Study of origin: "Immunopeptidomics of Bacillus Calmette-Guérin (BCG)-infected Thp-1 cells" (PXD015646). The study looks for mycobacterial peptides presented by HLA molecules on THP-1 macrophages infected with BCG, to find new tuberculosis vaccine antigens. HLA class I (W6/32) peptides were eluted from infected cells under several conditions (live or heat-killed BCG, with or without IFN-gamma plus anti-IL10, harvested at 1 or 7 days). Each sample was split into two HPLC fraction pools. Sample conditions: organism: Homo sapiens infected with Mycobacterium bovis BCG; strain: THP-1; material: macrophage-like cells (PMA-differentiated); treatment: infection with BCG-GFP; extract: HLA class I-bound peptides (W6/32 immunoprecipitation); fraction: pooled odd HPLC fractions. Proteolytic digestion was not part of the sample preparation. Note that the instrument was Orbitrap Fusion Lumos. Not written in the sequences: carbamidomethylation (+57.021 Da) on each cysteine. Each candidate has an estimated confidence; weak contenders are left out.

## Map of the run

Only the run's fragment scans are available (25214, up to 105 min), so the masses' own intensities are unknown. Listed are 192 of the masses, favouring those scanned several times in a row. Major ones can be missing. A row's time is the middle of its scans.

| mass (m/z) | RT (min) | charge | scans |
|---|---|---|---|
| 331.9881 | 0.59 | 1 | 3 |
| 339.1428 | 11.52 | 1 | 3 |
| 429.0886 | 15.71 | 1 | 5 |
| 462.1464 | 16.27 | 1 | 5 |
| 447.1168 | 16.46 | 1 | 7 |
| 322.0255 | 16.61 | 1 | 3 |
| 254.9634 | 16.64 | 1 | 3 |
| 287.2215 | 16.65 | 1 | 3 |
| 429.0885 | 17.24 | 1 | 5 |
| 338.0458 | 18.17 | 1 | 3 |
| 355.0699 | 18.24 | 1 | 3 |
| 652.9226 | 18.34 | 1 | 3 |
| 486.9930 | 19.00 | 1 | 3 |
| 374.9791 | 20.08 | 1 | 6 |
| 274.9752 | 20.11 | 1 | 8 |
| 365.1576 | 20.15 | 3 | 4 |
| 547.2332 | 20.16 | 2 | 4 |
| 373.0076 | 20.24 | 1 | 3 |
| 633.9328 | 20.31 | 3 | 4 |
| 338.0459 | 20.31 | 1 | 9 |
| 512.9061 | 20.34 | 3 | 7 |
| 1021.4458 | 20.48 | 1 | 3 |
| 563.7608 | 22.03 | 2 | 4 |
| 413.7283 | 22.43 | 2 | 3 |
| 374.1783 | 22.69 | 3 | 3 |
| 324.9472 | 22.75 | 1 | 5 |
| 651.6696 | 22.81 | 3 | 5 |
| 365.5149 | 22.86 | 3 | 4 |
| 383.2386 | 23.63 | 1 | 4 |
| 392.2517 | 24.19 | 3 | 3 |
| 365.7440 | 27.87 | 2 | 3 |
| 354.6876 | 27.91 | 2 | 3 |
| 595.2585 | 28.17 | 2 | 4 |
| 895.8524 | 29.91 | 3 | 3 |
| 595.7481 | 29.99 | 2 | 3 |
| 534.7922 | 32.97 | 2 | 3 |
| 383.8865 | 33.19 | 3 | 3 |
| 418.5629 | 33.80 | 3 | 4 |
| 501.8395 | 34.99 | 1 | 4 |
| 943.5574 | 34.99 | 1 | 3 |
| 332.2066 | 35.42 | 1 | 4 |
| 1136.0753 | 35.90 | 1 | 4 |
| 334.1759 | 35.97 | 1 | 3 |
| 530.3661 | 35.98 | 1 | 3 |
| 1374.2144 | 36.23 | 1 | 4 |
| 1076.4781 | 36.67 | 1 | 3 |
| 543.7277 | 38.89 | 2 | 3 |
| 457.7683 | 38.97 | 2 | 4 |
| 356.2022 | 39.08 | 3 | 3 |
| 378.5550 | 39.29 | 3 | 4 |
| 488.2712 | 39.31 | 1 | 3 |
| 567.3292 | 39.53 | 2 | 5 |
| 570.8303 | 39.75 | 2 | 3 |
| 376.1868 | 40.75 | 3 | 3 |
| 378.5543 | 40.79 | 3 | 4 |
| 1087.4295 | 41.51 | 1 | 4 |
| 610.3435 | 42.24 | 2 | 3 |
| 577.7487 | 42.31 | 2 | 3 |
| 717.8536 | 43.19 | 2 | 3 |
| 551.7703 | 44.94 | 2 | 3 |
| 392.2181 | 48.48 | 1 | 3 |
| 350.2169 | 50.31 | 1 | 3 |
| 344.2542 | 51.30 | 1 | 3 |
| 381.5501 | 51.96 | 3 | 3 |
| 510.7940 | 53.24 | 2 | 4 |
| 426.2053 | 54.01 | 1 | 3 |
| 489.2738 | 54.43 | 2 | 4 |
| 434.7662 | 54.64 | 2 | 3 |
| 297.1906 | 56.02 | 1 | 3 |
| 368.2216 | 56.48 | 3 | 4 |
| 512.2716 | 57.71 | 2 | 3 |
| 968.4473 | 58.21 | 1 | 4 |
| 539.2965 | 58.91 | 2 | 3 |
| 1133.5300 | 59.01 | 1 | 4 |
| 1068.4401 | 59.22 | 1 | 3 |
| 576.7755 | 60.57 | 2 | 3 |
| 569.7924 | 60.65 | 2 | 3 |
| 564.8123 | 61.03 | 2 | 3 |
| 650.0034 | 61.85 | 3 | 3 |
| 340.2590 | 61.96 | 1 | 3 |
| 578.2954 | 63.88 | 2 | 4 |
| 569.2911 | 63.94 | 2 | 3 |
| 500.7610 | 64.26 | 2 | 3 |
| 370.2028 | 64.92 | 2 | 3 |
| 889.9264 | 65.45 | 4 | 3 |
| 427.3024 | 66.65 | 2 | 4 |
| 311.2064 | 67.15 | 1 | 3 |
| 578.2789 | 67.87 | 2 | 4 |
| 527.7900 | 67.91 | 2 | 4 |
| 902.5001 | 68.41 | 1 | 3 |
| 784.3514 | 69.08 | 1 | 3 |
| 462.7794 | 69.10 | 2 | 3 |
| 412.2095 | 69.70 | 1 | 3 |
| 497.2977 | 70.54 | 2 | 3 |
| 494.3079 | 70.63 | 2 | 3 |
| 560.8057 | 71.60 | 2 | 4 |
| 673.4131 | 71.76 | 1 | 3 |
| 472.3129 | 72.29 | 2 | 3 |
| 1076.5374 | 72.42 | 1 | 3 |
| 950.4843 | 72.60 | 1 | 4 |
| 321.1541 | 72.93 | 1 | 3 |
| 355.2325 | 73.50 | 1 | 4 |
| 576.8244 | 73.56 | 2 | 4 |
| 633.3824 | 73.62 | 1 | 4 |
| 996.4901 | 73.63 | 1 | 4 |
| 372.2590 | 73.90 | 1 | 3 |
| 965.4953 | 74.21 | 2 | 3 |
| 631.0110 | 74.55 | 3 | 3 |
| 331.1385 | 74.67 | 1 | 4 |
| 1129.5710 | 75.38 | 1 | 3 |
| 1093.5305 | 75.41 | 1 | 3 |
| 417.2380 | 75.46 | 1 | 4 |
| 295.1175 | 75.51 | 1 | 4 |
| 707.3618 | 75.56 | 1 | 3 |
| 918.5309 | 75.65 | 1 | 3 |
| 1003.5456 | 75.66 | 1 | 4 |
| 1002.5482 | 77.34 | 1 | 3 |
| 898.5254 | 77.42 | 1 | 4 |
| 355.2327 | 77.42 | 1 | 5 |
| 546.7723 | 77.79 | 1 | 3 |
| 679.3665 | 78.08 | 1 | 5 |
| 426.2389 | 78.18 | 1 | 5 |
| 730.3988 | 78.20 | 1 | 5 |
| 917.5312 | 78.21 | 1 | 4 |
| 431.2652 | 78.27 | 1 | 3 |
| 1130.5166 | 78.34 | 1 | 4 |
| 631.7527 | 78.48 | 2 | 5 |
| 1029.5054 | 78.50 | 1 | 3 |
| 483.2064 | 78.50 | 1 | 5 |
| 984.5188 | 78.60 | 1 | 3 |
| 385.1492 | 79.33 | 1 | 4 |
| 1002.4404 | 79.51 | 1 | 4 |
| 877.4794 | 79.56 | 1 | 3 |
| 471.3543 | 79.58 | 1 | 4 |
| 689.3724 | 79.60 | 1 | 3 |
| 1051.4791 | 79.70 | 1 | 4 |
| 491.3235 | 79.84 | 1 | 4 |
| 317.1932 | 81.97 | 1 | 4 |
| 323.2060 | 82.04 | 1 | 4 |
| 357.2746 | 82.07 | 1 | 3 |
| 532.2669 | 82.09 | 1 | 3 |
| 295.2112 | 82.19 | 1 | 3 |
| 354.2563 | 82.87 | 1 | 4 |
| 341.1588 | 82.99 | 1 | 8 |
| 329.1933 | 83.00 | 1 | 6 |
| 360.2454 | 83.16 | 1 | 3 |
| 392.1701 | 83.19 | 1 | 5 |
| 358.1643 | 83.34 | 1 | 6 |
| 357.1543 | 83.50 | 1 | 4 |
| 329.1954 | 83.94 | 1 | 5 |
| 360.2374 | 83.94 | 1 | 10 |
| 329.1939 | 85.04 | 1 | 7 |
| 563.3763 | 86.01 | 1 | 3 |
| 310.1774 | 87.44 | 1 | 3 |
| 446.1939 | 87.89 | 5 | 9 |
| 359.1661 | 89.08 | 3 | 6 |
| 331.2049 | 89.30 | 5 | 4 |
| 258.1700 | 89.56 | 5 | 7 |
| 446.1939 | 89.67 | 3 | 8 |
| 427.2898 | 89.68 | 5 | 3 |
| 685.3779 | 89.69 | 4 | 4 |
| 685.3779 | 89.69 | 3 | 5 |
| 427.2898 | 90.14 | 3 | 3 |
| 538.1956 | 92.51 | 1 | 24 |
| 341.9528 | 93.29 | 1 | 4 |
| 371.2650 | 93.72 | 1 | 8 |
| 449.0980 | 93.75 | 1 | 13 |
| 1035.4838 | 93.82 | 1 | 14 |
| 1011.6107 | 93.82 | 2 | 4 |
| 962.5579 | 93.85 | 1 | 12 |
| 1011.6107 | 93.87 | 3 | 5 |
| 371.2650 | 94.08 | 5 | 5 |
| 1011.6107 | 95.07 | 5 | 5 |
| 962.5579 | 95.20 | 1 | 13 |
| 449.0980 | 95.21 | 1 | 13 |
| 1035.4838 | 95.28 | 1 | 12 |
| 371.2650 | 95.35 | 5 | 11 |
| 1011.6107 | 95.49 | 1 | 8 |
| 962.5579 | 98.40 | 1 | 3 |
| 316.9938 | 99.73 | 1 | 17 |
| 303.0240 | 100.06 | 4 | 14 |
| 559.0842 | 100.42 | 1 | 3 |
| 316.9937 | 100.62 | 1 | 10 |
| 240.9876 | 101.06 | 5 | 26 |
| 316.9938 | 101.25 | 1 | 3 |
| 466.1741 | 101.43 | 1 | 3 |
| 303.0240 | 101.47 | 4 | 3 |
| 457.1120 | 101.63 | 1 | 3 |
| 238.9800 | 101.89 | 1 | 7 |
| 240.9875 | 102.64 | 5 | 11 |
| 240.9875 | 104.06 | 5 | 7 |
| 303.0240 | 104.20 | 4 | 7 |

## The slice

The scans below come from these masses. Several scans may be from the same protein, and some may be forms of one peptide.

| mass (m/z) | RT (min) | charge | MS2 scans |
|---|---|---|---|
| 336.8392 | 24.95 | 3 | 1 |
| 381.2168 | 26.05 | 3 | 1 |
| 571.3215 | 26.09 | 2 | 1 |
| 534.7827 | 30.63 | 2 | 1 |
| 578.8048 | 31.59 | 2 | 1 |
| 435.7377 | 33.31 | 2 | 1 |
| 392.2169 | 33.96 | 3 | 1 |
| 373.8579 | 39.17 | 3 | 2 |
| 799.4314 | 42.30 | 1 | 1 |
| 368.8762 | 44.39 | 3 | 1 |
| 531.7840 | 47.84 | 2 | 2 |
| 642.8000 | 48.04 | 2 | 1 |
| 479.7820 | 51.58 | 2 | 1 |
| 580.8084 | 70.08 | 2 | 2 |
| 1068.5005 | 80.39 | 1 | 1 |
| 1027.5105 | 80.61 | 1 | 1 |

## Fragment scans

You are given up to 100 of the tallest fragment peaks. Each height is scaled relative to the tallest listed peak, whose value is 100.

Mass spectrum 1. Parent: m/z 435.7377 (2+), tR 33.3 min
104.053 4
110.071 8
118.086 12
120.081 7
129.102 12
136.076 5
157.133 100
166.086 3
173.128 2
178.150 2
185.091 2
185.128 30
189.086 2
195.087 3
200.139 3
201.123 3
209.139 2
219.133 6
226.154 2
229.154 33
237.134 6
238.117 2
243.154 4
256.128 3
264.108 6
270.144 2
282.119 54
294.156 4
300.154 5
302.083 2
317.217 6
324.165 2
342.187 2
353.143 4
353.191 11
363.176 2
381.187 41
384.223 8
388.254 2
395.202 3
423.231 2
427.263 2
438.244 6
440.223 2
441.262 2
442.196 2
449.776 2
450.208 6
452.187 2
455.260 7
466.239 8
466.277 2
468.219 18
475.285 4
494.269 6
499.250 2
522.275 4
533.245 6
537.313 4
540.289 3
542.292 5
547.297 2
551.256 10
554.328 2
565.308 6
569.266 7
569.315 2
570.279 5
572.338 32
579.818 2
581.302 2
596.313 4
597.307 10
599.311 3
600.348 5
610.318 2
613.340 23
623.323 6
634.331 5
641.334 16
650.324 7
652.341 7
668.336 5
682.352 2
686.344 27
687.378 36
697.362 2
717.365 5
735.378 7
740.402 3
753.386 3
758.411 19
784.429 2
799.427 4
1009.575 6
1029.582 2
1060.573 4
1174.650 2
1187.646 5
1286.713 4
Candidate: ALSGHVSTV (99%)
Source protein: Inversin (INVS, Q9Y283, Homo sapiens)
Annotation: y1 at 118.086, y2 at 219.133, y5 at 542.292, y6 at 599.311, y7 at 686.344, y8 at 799.427, b2 at 185.128, b5 at 466.239, b6 at 565.308, b7 at 652.341, b8 at 753.386, y2-H2O at 201.123, y6-H2O at 581.302, y7-H2O at 668.336, b6-H2O at 547.297, b7-H2O at 634.331, b8-H2O at 735.378, a2 at 157.133, a5 at 438.244, a6 at 537.313, SGH-H2O internal at 264.108, SGH internal at 282.119, GHV internal at 294.156, HVS internal at 324.165, SGHV internal at 381.187, LSGH internal at 395.202, immonium H at 110.071
Apparently also in the isolation window: LADPSAKAV, charge 2, m/z 436.25; its peaks: b3 at 300.154, y3 at 317.217, y4 at 388.254, y5 at 475.285, y6 at 572.338

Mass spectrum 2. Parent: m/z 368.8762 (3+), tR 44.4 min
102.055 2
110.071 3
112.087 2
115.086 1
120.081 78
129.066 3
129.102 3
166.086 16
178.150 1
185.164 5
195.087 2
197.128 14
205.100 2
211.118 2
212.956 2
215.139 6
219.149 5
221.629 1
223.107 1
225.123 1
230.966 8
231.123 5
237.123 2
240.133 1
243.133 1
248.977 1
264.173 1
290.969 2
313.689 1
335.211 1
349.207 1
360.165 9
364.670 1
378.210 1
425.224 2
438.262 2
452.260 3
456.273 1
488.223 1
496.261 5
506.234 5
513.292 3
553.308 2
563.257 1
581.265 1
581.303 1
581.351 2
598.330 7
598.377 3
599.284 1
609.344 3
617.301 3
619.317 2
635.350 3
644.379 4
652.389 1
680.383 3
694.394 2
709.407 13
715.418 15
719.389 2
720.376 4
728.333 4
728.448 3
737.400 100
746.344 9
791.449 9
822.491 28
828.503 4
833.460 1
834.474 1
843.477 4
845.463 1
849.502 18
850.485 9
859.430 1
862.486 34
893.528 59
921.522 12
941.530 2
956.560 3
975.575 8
Candidate: EIARERLAF (99%)
Source protein: Scaffold attachment factor B1 (SAFB, Q15424, Homo sapiens)
Annotation: y1 at 166.086, y2 at 237.123, y5 at 635.350, y6 at 791.449, y7 at 862.486, y8 at 975.575, b2 at 243.133, b6²⁺ at 378.210, y7-NH3 at 845.463, b2-H2O at 225.123, b4-H2O at 452.260, b5-H2O at 581.303, b6-H2O at 737.400, b7-H2O at 850.485, b8-H2O at 921.522, a1 at 102.055, a2 at 215.139, ARER internal at 513.292, immonium R-NH3 at 112.087, immonium F at 120.081

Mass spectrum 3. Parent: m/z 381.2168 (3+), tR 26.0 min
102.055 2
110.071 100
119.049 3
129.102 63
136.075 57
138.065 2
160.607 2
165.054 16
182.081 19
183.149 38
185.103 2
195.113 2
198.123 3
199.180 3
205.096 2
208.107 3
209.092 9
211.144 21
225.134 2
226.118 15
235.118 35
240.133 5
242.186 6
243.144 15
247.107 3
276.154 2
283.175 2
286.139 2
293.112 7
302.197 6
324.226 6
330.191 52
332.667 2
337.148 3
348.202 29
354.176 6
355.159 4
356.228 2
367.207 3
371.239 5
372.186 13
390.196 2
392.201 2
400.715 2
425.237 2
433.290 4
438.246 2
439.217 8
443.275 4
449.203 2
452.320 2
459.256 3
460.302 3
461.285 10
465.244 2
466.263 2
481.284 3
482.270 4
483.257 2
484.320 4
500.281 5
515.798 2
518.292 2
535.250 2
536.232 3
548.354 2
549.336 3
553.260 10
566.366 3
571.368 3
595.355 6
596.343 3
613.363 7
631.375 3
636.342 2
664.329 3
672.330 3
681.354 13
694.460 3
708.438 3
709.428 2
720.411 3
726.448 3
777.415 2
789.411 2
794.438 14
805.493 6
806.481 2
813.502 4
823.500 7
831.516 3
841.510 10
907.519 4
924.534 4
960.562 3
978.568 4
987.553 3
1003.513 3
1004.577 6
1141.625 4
Candidate: HPILKNKEY (99%)
Source protein: Pecanex-like protein 2 (PCNX2, A6NKB5, Homo sapiens)
Annotation: y1 at 182.081, y3 at 439.217, y4 at 553.260, y5 at 681.354, y6 at 794.438, y7 at 907.519, y8 at 1004.577, b2 at 235.118, b3 at 348.202, b4 at 461.285, b7 at 831.516, b8 at 960.562, y2-H2O at 293.112, y4-H2O at 535.250, y4-NH3 at 536.232, y5-NH3 at 664.329, y5-NH3²⁺ at 332.667, y6-NH3 at 777.415, y8-NH3 at 987.553, b3-H2O at 330.191, b4-H2O at 443.275, b5-H2O at 571.368, b7-H2O at 813.502, a4 at 433.290, precursor at 1141.625, PI-CO internal at 183.149, PI internal at 211.144, LK internal at 242.186, KN internal at 243.144, PIL internal at 324.226, NKE-H2O internal at 354.176, LKN internal at 356.228, KNK internal at 371.239, NKE internal at 372.186, PILK internal at 452.320, LKNK internal at 484.320, KNKE internal at 500.281, PILKN internal at 566.366, PILKNK internal at 694.460, immonium E at 102.055, immonium H at 110.071, immonium Y at 136.075

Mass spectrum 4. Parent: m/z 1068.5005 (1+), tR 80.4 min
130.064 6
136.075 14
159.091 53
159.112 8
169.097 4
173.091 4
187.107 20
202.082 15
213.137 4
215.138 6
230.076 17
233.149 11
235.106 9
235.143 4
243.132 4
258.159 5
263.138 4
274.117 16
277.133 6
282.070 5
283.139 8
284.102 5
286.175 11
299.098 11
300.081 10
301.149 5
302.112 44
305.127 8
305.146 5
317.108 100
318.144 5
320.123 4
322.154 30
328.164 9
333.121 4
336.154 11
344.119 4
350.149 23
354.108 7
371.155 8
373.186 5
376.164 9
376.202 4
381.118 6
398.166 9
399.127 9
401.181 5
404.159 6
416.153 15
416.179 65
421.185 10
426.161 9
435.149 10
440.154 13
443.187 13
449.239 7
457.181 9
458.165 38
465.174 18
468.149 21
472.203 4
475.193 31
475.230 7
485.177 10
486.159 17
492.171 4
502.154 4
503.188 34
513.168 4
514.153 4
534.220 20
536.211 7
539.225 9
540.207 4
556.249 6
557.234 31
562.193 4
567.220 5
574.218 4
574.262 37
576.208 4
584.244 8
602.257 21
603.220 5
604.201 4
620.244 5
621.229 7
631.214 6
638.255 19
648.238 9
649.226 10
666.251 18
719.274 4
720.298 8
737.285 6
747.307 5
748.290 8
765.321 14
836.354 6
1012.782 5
Candidate: VSNDWYATL (99%)
Source protein: Forkhead box protein J3 (FOXJ3, Q9UPW0, Homo sapiens)
Annotation: y2 at 233.149, b2 at 187.107, b3 at 301.149, b4 at 416.179, b5 at 602.257, b6 at 765.321, b7 at 836.354, y2-H2O at 215.138, y3-H2O at 286.175, y4-H2O at 449.239, b4-H2O at 398.166, b5-H2O at 584.244, b6-H2O at 747.307, b6-NH3 at 748.290, a2 at 159.112, a5 at 574.262, SND-H2O internal at 299.098, SND internal at 317.108, YAT-H2O internal at 318.144, YAT internal at 336.154, NDW internal at 416.153, WYA internal at 421.185, DWY internal at 465.174, SNDW internal at 503.188, DWYA internal at 536.211, immonium Y at 136.075, immonium W at 159.091

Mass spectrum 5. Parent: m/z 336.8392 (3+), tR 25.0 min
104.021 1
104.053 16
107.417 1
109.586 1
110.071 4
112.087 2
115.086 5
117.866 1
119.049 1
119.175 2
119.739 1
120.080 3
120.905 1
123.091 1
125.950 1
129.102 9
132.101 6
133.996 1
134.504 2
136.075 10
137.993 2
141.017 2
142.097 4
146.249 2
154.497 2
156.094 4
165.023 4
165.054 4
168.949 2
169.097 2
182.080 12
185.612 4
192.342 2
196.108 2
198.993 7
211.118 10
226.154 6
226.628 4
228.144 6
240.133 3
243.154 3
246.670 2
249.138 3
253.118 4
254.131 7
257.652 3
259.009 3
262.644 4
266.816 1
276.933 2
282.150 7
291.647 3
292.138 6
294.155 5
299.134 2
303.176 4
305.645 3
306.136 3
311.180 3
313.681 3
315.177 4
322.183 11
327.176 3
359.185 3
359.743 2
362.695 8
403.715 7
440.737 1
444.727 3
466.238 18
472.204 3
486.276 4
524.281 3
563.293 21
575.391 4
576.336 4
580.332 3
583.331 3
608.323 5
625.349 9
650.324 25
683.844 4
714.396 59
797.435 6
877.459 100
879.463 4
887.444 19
Candidate: MARSPGRAY (99%)
Source protein: Desmoglein-2 (DSG2, Q14126, Homo sapiens)
Annotation: y1 at 182.080, y2 at 253.118, y4 at 466.238, y5 at 563.293, y5²⁺ at 282.150, y6 at 650.324, y7²⁺ at 403.715, y8 at 877.459, b3 at 359.185, b6-H2O²⁺ at 291.647, b6-NH3²⁺ at 292.138, AR internal at 228.144, PGR internal at 311.180, ARS internal at 315.177, immonium M at 104.053, immonium R-NH3 at 112.087, immonium Y at 136.075

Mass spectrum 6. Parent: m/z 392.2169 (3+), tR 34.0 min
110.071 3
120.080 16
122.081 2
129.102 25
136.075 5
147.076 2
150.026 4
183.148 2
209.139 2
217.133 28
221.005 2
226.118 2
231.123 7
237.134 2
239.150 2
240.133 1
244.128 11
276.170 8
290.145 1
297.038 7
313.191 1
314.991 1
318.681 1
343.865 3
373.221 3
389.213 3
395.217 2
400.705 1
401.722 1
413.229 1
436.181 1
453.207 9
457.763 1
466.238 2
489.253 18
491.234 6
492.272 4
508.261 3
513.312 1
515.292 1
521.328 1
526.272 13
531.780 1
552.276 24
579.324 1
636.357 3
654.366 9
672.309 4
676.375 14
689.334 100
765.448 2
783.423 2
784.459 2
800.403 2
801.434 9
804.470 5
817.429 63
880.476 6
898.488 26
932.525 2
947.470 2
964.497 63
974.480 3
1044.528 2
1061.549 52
Candidate: LPFKHVRDY (99%)
Source protein: Protein unc-93 homolog B1 (UNC93B1, Q9H1C4, Homo sapiens)
Annotation: y3 at 453.207, y4 at 552.276, y5 at 689.334, y6 at 817.429, y7 at 964.497, y8 at 1061.549, y3-NH3 at 436.181, y5-NH3 at 672.309, y6-NH3 at 800.403, y6-NH3²⁺ at 400.705, y7-NH3 at 947.470, y8-NH3 at 1044.528, a2 at 183.148, HV-CO internal at 209.139, HV internal at 237.134, FK internal at 276.170, PFK internal at 373.221, FKH internal at 413.229, HVRD internal at 508.261, KHVR internal at 521.328, PFKHVR internal at 765.448, immonium H at 110.071, immonium F at 120.080, immonium Y at 136.075
Apparently also in the isolation window: FPQKPIQRY, charge 3, m/z 392.89; its peaks: y3 at 466.238, y4 at 579.324, y5 at 676.375, y6 at 804.470, y7 at 932.525

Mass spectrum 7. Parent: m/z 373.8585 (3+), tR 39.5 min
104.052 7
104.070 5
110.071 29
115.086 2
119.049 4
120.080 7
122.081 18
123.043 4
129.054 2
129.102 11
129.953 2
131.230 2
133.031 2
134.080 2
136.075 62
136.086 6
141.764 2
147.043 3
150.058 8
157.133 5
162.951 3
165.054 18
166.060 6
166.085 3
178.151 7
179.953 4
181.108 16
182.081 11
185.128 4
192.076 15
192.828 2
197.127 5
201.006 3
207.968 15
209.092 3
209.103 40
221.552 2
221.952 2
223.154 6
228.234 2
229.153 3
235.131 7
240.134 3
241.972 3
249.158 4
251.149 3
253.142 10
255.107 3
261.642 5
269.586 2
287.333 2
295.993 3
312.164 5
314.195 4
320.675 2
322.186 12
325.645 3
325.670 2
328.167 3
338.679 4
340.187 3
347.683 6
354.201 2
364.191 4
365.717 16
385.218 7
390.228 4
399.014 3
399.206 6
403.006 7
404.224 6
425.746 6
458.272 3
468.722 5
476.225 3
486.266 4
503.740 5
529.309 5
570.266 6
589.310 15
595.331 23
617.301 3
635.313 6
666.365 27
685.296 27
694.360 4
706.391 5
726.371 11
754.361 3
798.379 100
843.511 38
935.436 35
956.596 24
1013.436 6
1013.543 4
Candidate: IAHLDRTMY (99%)
Source protein: Coatomer subunit beta' (COPB2, P35606, Homo sapiens)
Annotation: y1 at 182.081, y4 at 570.266, y5 at 685.296, y6 at 798.379, y7 at 935.436, y8²⁺ at 503.740, b2 at 185.128, b3 at 322.186, b6 at 706.391, b7²⁺ at 404.224, a2 at 157.133, LDR internal at 385.218, LDRT internal at 486.266, immonium M at 104.052, immonium H at 110.071, immonium Y at 136.075

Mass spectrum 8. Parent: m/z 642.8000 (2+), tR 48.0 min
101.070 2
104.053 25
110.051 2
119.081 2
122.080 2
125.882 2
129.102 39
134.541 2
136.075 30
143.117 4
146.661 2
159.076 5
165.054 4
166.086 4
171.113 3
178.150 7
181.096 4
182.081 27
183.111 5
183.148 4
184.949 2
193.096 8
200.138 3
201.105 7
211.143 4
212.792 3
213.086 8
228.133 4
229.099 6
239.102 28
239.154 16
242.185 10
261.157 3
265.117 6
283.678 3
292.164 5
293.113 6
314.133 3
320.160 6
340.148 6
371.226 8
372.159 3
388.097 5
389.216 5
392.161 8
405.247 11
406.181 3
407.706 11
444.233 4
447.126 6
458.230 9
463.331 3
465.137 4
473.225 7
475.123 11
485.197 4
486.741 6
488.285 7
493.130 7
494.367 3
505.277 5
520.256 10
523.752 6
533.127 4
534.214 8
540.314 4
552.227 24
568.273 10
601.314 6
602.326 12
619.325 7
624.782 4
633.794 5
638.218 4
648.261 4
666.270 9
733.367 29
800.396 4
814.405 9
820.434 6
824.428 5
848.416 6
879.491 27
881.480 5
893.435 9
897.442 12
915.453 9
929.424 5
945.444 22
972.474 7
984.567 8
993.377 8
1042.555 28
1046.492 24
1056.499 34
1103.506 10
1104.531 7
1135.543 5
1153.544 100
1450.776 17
Candidate: MPYKVNPDTGY (99%)
Source protein: Serine hydroxymethyltransferase, cytosolic (SHMT1, P34896, Homo sapiens)
Annotation: y1 at 182.081, y2 at 239.102, y3 at 340.148, y5 at 552.227, y6 at 666.270, y8 at 893.435, y9 at 1056.499, y10 at 1153.544, b2 at 229.099, b3 at 392.161, b4 at 520.256, b5 at 619.325, b6 at 733.367, b8 at 945.444, b8²⁺ at 473.225, b9 at 1046.492, b9²⁺ at 523.752, b10 at 1103.506, y5-H2O at 534.214, y6-H2O at 648.261, y10-H2O at 1135.543, y10-H2O²⁺ at 568.273, b5-H2O at 601.314, a2 at 201.105, precursor-H2O²⁺ at 633.794, TG internal at 159.076, PD internal at 213.086, YK internal at 292.164, PDT internal at 314.133, PYK internal at 389.216, PYKV internal at 488.285, YKVN internal at 505.277, PYKVN internal at 602.326, immonium M at 104.053, immonium Y at 136.075

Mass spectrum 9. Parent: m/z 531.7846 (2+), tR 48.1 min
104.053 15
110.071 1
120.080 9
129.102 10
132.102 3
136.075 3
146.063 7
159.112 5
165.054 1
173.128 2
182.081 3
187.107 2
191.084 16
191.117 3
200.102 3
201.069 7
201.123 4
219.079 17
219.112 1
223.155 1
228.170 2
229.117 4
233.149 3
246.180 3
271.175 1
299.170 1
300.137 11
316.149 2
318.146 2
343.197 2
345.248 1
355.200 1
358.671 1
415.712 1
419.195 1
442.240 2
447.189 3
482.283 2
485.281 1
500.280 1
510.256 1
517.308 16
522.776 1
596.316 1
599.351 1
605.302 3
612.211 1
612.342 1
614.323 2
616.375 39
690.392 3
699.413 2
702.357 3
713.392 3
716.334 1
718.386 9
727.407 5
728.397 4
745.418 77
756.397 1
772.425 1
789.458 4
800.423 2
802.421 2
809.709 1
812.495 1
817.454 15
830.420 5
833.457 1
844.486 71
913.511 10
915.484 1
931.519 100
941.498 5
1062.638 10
Candidate: MSVEVRQTL (99%)
Source protein: Fatty acid synthase (FASN, P49327, Homo sapiens)
Annotation: y1 at 132.102, y2 at 233.149, y4 at 517.308, y5 at 616.375, y6 at 745.418, y7 at 844.486, y8 at 931.519, b2 at 219.079, b3 at 318.146, b4 at 447.189, b6 at 702.357, b7 at 830.420, b7²⁺ at 415.712, y3-H2O at 343.197, y4-NH3 at 500.280, y5-NH3 at 599.351, y6-H2O at 727.407, y6-NH3 at 728.397, y8-H2O at 913.511, b2-H2O at 201.069, b3-H2O at 300.137, a2 at 191.084, a4 at 419.195, a7 at 802.421, precursor-H2O²⁺ at 522.776, SV-CO internal at 159.112, SV internal at 187.107, VE-CO internal at 201.123, VE internal at 229.117, SVE internal at 316.149, VRQT internal at 485.281, immonium M at 104.053
Apparently also in the isolation window: RVADYIVKV, charge 2, m/z 531.82; its peaks: y2 at 246.180, y3 at 345.248, b4 at 442.240, b5 at 605.302, b6 at 718.386, b7 at 817.454

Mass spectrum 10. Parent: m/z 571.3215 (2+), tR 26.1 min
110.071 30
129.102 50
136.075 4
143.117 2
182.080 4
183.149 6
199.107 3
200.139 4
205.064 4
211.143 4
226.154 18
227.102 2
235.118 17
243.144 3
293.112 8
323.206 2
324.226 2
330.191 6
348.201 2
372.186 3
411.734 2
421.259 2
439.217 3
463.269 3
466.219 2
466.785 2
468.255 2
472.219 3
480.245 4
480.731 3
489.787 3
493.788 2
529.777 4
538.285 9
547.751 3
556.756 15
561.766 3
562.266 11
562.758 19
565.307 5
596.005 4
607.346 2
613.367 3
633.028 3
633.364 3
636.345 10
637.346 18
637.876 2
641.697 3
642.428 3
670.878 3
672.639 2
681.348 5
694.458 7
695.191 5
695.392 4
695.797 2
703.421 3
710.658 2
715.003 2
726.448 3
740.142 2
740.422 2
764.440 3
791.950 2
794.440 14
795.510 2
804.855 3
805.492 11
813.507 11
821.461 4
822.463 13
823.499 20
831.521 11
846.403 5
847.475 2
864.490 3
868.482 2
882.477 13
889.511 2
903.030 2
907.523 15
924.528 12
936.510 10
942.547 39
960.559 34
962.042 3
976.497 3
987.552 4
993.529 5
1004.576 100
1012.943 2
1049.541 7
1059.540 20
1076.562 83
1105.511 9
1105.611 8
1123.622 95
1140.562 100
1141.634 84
The same neutral mass as scan 3, at another charge and at about the same time. The peaks in common include that scan's b7, b8, y1, y3, y5, y6, y7 and y8.
Candidate: HPILKNKEY (99%)
Source protein: Pecanex-like protein 2 (PCNX2, A6NKB5, Homo sapiens)
Annotation: y1 at 182.080, y3 at 439.217, y5 at 681.348, y6 at 794.440, y7 at 907.523, y8 at 1004.576, b2 at 235.118, b3 at 348.201, b6 at 703.421, b7 at 831.521, b8 at 960.559, y2-H2O at 293.112, y7-H2O at 889.511, y8-NH3 at 987.552, y8-H2O²⁺ at 493.788, b3-H2O at 330.191, b7-H2O at 813.507, b8-H2O at 942.547, precursor at 1141.634, PIL internal at 324.226, NKE internal at 372.186, PILKNK internal at 694.458, immonium H at 110.071, immonium Y at 136.075

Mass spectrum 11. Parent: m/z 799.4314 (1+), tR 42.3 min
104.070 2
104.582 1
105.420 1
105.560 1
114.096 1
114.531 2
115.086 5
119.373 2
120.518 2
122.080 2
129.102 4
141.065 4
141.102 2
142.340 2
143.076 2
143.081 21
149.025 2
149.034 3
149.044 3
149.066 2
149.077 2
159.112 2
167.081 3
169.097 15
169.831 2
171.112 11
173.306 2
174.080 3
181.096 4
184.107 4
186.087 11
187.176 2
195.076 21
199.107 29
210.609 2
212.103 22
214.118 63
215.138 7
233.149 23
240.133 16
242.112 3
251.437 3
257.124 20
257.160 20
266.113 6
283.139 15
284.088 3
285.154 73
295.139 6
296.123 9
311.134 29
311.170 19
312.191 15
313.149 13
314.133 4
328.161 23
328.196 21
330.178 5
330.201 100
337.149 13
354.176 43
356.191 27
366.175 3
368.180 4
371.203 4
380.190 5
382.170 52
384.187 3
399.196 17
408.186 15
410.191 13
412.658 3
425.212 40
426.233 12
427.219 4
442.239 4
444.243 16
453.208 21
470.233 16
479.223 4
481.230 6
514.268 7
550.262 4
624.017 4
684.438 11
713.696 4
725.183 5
Candidate: AAAAANPTL (99%)
Source protein: Pumilio homolog 2 (PUM2, Q8TB72, Homo sapiens)
Annotation: y2 at 233.149, y3 at 330.201, y4 at 444.243, b2 at 143.081, b3 at 214.118, b4 at 285.154, b5 at 356.191, b6 at 470.233, y2-H2O at 215.138, y3-H2O at 312.191, y4-H2O at 426.233, y4-NH3 at 427.219, b6-NH3 at 453.208, b7-NH3 at 550.262, a2 at 115.086, a4 at 257.160, a5 at 328.196, a6 at 442.239, AAN internal at 257.124, ANP internal at 283.139, NPT-H2O internal at 295.139, NPT internal at 313.149, AAAN internal at 328.161, AANP internal at 354.176, ANPT internal at 384.187

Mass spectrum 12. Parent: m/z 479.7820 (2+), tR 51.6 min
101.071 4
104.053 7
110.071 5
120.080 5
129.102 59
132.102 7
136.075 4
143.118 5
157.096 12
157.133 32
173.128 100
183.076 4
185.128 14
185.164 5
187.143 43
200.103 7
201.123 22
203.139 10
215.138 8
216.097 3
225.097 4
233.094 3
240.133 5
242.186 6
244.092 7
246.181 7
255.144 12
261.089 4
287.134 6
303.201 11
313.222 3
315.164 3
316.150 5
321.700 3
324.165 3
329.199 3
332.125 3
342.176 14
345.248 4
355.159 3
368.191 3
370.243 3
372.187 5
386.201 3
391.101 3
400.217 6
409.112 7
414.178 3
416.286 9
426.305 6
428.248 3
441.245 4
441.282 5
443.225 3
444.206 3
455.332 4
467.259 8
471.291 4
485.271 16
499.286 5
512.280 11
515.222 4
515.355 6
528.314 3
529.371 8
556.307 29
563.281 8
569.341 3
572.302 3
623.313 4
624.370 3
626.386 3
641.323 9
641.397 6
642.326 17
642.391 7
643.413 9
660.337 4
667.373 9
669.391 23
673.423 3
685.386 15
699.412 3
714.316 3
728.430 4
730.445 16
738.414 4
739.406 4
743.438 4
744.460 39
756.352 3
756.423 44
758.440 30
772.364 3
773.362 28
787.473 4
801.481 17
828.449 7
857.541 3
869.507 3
Candidate: SLDQKLALA (99%)
Source protein: Pumilio homolog 2 (PUM2, Q8TB72, Homo sapiens)
Annotation: y2 at 203.139, y5 at 515.355, y6 at 643.413, y7 at 758.440, b2 at 201.123, b3 at 316.150, b4 at 444.206, b5 at 572.302, b6 at 685.386, b7 at 756.423, b8 at 869.507, y6-NH3 at 626.386, b6-H2O at 667.373, b7-H2O at 738.414, a2 at 173.128, a7 at 728.430, KLA internal at 313.222, QKL internal at 370.243, DQK internal at 372.187, KLAL internal at 426.305, QKLA internal at 441.282, LDQK internal at 485.271, immonium Q at 101.071
Apparently also in the isolation window: ALMEAVSHV, charge 2, m/z 478.75; its peaks: b2 at 185.128, y2 at 255.144, y3 at 342.176, y4 at 441.245, y5 at 512.280, y6 at 641.323, y7 at 772.364

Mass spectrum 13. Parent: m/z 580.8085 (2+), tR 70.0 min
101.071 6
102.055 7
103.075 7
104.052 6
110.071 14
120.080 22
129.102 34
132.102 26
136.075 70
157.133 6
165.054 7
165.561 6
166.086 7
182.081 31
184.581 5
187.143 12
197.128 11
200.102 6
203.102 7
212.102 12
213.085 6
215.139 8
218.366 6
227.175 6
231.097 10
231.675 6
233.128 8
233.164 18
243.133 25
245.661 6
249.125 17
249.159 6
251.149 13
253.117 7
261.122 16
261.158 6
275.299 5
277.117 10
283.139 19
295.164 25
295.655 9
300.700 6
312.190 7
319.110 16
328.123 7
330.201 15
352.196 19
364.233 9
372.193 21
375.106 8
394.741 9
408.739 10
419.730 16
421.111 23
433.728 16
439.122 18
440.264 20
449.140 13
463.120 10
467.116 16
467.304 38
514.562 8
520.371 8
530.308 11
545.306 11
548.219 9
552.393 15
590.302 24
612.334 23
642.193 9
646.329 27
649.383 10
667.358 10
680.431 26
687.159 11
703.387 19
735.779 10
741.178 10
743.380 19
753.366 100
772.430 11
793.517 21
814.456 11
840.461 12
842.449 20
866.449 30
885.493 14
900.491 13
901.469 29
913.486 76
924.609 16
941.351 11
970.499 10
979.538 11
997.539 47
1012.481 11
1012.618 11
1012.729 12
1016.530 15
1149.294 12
Candidate: YPNIQHLLY (99%)
Source protein: Protein patched homolog 1 (PTCH1, Q13635, Homo sapiens)
Annotation: y1 at 182.081, y2 at 295.164, y4 at 545.306, y7 at 900.491, y8 at 997.539, b2 at 261.122, b6 at 753.366, b7 at 866.449, b7²⁺ at 433.728, b8 at 979.538, a2 at 233.128, HLL internal at 364.233, PNIQH internal at 590.302, PNIQHL internal at 703.387, immonium Q at 101.071, immonium H at 110.071, immonium Y at 136.075

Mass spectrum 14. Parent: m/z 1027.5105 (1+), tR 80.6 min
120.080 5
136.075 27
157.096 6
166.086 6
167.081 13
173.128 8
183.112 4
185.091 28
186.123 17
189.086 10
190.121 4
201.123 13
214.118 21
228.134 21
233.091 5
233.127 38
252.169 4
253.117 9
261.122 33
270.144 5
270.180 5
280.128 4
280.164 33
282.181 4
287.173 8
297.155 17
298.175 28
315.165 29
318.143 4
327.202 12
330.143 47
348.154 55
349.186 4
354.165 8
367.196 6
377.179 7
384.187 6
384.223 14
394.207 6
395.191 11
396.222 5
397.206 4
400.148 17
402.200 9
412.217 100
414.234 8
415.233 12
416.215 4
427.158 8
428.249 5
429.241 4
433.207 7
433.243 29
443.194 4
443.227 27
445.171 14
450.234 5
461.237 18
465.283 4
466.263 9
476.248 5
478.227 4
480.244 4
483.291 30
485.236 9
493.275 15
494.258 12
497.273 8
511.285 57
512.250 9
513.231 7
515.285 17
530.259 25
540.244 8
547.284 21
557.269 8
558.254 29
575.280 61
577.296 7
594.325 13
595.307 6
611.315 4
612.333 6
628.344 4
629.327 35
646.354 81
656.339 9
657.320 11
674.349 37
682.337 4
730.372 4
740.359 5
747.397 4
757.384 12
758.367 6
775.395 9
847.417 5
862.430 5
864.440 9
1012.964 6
Candidate: YPSLNVTSF (99%)
Source protein: Alpha-1,3/1,6-mannosyltransferase ALG2 (ALG2, Q9H553, Homo sapiens)
Annotation: y1 at 166.086, y2 at 253.117, y3 at 354.165, y8 at 864.440, b2 at 261.122, b3 at 348.154, b4 at 461.237, b5 at 575.280, b6 at 674.349, b7 at 775.395, b8 at 862.430, y8-NH3 at 847.417, b4-H2O at 443.227, b5-H2O at 557.269, b5-NH3 at 558.254, b6-H2O at 656.339, b6-NH3 at 657.320, b7-H2O at 757.384, b7-NH3 at 758.367, a2 at 233.127, a4 at 433.243, a5 at 547.284, a6 at 646.354, a7 at 747.397, PSL-H2O internal at 280.164, SLN-H2O internal at 297.155, PSL internal at 298.175, SLN internal at 315.165, LNV internal at 327.202, NVTS internal at 402.200, PSLN internal at 412.217, SLNV internal at 414.234, LNVT internal at 428.249, PSLNV internal at 511.285, PSLNVT internal at 612.333, immonium F at 120.080, immonium Y at 136.075

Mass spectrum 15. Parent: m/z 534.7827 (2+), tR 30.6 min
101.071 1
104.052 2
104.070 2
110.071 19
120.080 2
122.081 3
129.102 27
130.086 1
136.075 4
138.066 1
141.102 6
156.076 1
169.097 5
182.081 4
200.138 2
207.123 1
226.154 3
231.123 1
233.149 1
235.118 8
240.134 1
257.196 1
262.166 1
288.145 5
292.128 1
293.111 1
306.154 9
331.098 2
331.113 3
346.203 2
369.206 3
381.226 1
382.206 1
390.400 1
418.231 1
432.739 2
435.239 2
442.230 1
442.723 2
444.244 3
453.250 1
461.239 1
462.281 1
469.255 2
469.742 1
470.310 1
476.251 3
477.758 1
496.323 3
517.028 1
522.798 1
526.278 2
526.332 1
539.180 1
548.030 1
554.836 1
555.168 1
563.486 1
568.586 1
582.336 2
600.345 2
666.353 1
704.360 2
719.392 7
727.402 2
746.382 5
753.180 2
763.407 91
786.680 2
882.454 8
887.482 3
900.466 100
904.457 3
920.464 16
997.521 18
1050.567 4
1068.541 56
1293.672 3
Candidate: APHPRLSQY (99%)
Source protein: Snurportin-1 (SNUPN, O95149, Homo sapiens)
Annotation: y1 at 182.081, y5 at 666.353, y6 at 763.407, y6²⁺ at 382.206, y7 at 900.466, y8 at 997.521, b2 at 169.097, b3 at 306.154, b8 at 887.482, b8²⁺ at 444.244, y2-H2O at 292.128, y2-NH3 at 293.111, y6-NH3 at 746.382, y7-H2O at 882.454, b3-H2O at 288.145, b8-H2O²⁺ at 435.239, a2 at 141.102, PH-CO internal at 207.123, PH internal at 235.118, PRLSQ internal at 582.336, immonium Q at 101.071, immonium H at 110.071, immonium Y at 136.075

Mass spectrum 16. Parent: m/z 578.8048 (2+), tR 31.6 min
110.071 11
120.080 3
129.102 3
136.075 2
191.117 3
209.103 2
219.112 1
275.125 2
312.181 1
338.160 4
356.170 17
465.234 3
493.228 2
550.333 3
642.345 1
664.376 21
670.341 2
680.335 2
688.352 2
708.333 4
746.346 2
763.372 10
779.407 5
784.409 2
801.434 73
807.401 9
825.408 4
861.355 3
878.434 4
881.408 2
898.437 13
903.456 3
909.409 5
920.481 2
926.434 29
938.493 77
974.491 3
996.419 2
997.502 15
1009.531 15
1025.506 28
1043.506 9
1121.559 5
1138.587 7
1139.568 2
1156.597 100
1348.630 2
Candidate: FAHHNRYVL (99%)
Source protein: Tyrosine-protein kinase Fes/Fps (FES, P07332, Homo sapiens)
Annotation: y4 at 550.333, y5 at 664.376, y6 at 801.434, y7 at 938.493, y8 at 1009.531, b2 at 219.112, b3 at 356.170, b4 at 493.228, b6 at 763.372, b7 at 926.434, b8 at 1025.506, y6-NH3 at 784.409, b3-H2O at 338.160, b6-NH3 at 746.346, b7-NH3 at 909.409, a2 at 191.117, a4 at 465.234, a7 at 898.437, a8 at 997.502, precursor at 1156.597, AH internal at 209.103, HH internal at 275.125, immonium H at 110.071, immonium F at 120.080, immonium Y at 136.075

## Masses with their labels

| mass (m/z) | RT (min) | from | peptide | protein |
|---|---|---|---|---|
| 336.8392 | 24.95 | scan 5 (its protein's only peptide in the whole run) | MARSPGRAY | DSG2 (rests on one peptide) |
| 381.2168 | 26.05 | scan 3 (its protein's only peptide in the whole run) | HPILKNKEY | PCNX2 (rests on one peptide) |
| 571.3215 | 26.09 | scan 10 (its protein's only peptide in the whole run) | HPILKNKEY | PCNX2 (rests on one peptide) |
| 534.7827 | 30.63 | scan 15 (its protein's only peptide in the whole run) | APHPRLSQY | SNUPN (rests on one peptide) |
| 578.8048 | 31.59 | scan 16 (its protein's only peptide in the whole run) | FAHHNRYVL | FES (rests on one peptide) |
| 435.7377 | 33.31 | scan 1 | ALSGHVSTV | INVS |
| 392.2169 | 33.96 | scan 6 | LPFKHVRDY | UNC93B1 |
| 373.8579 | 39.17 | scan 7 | IAHLDRTMY | COPB2 |
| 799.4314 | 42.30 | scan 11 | AAAAANPTL | PUM2 |
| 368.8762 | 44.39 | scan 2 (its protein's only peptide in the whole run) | EIARERLAF | SAFB (rests on one peptide) |
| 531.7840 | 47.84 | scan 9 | MSVEVRQTL | FASN |
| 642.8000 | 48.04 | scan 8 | MPYKVNPDTGY | SHMT1 |
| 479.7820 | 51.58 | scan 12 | SLDQKLALA | PUM2 |
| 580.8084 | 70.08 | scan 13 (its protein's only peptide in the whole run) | YPNIQHLLY | PTCH1 (rests on one peptide) |
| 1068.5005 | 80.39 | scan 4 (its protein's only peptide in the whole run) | VSNDWYATL | FOXJ3 (rests on one peptide) |
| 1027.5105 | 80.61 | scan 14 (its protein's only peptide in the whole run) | YPSLNVTSF | ALG2 (rests on one peptide) |

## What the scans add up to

- Scans 11 and 12: 2 peptides of Pumilio homolog 2 (PUM2, Q8TB72, Homo sapiens). These scans cover residues 411-419 and 788-796 of its 1066 residues.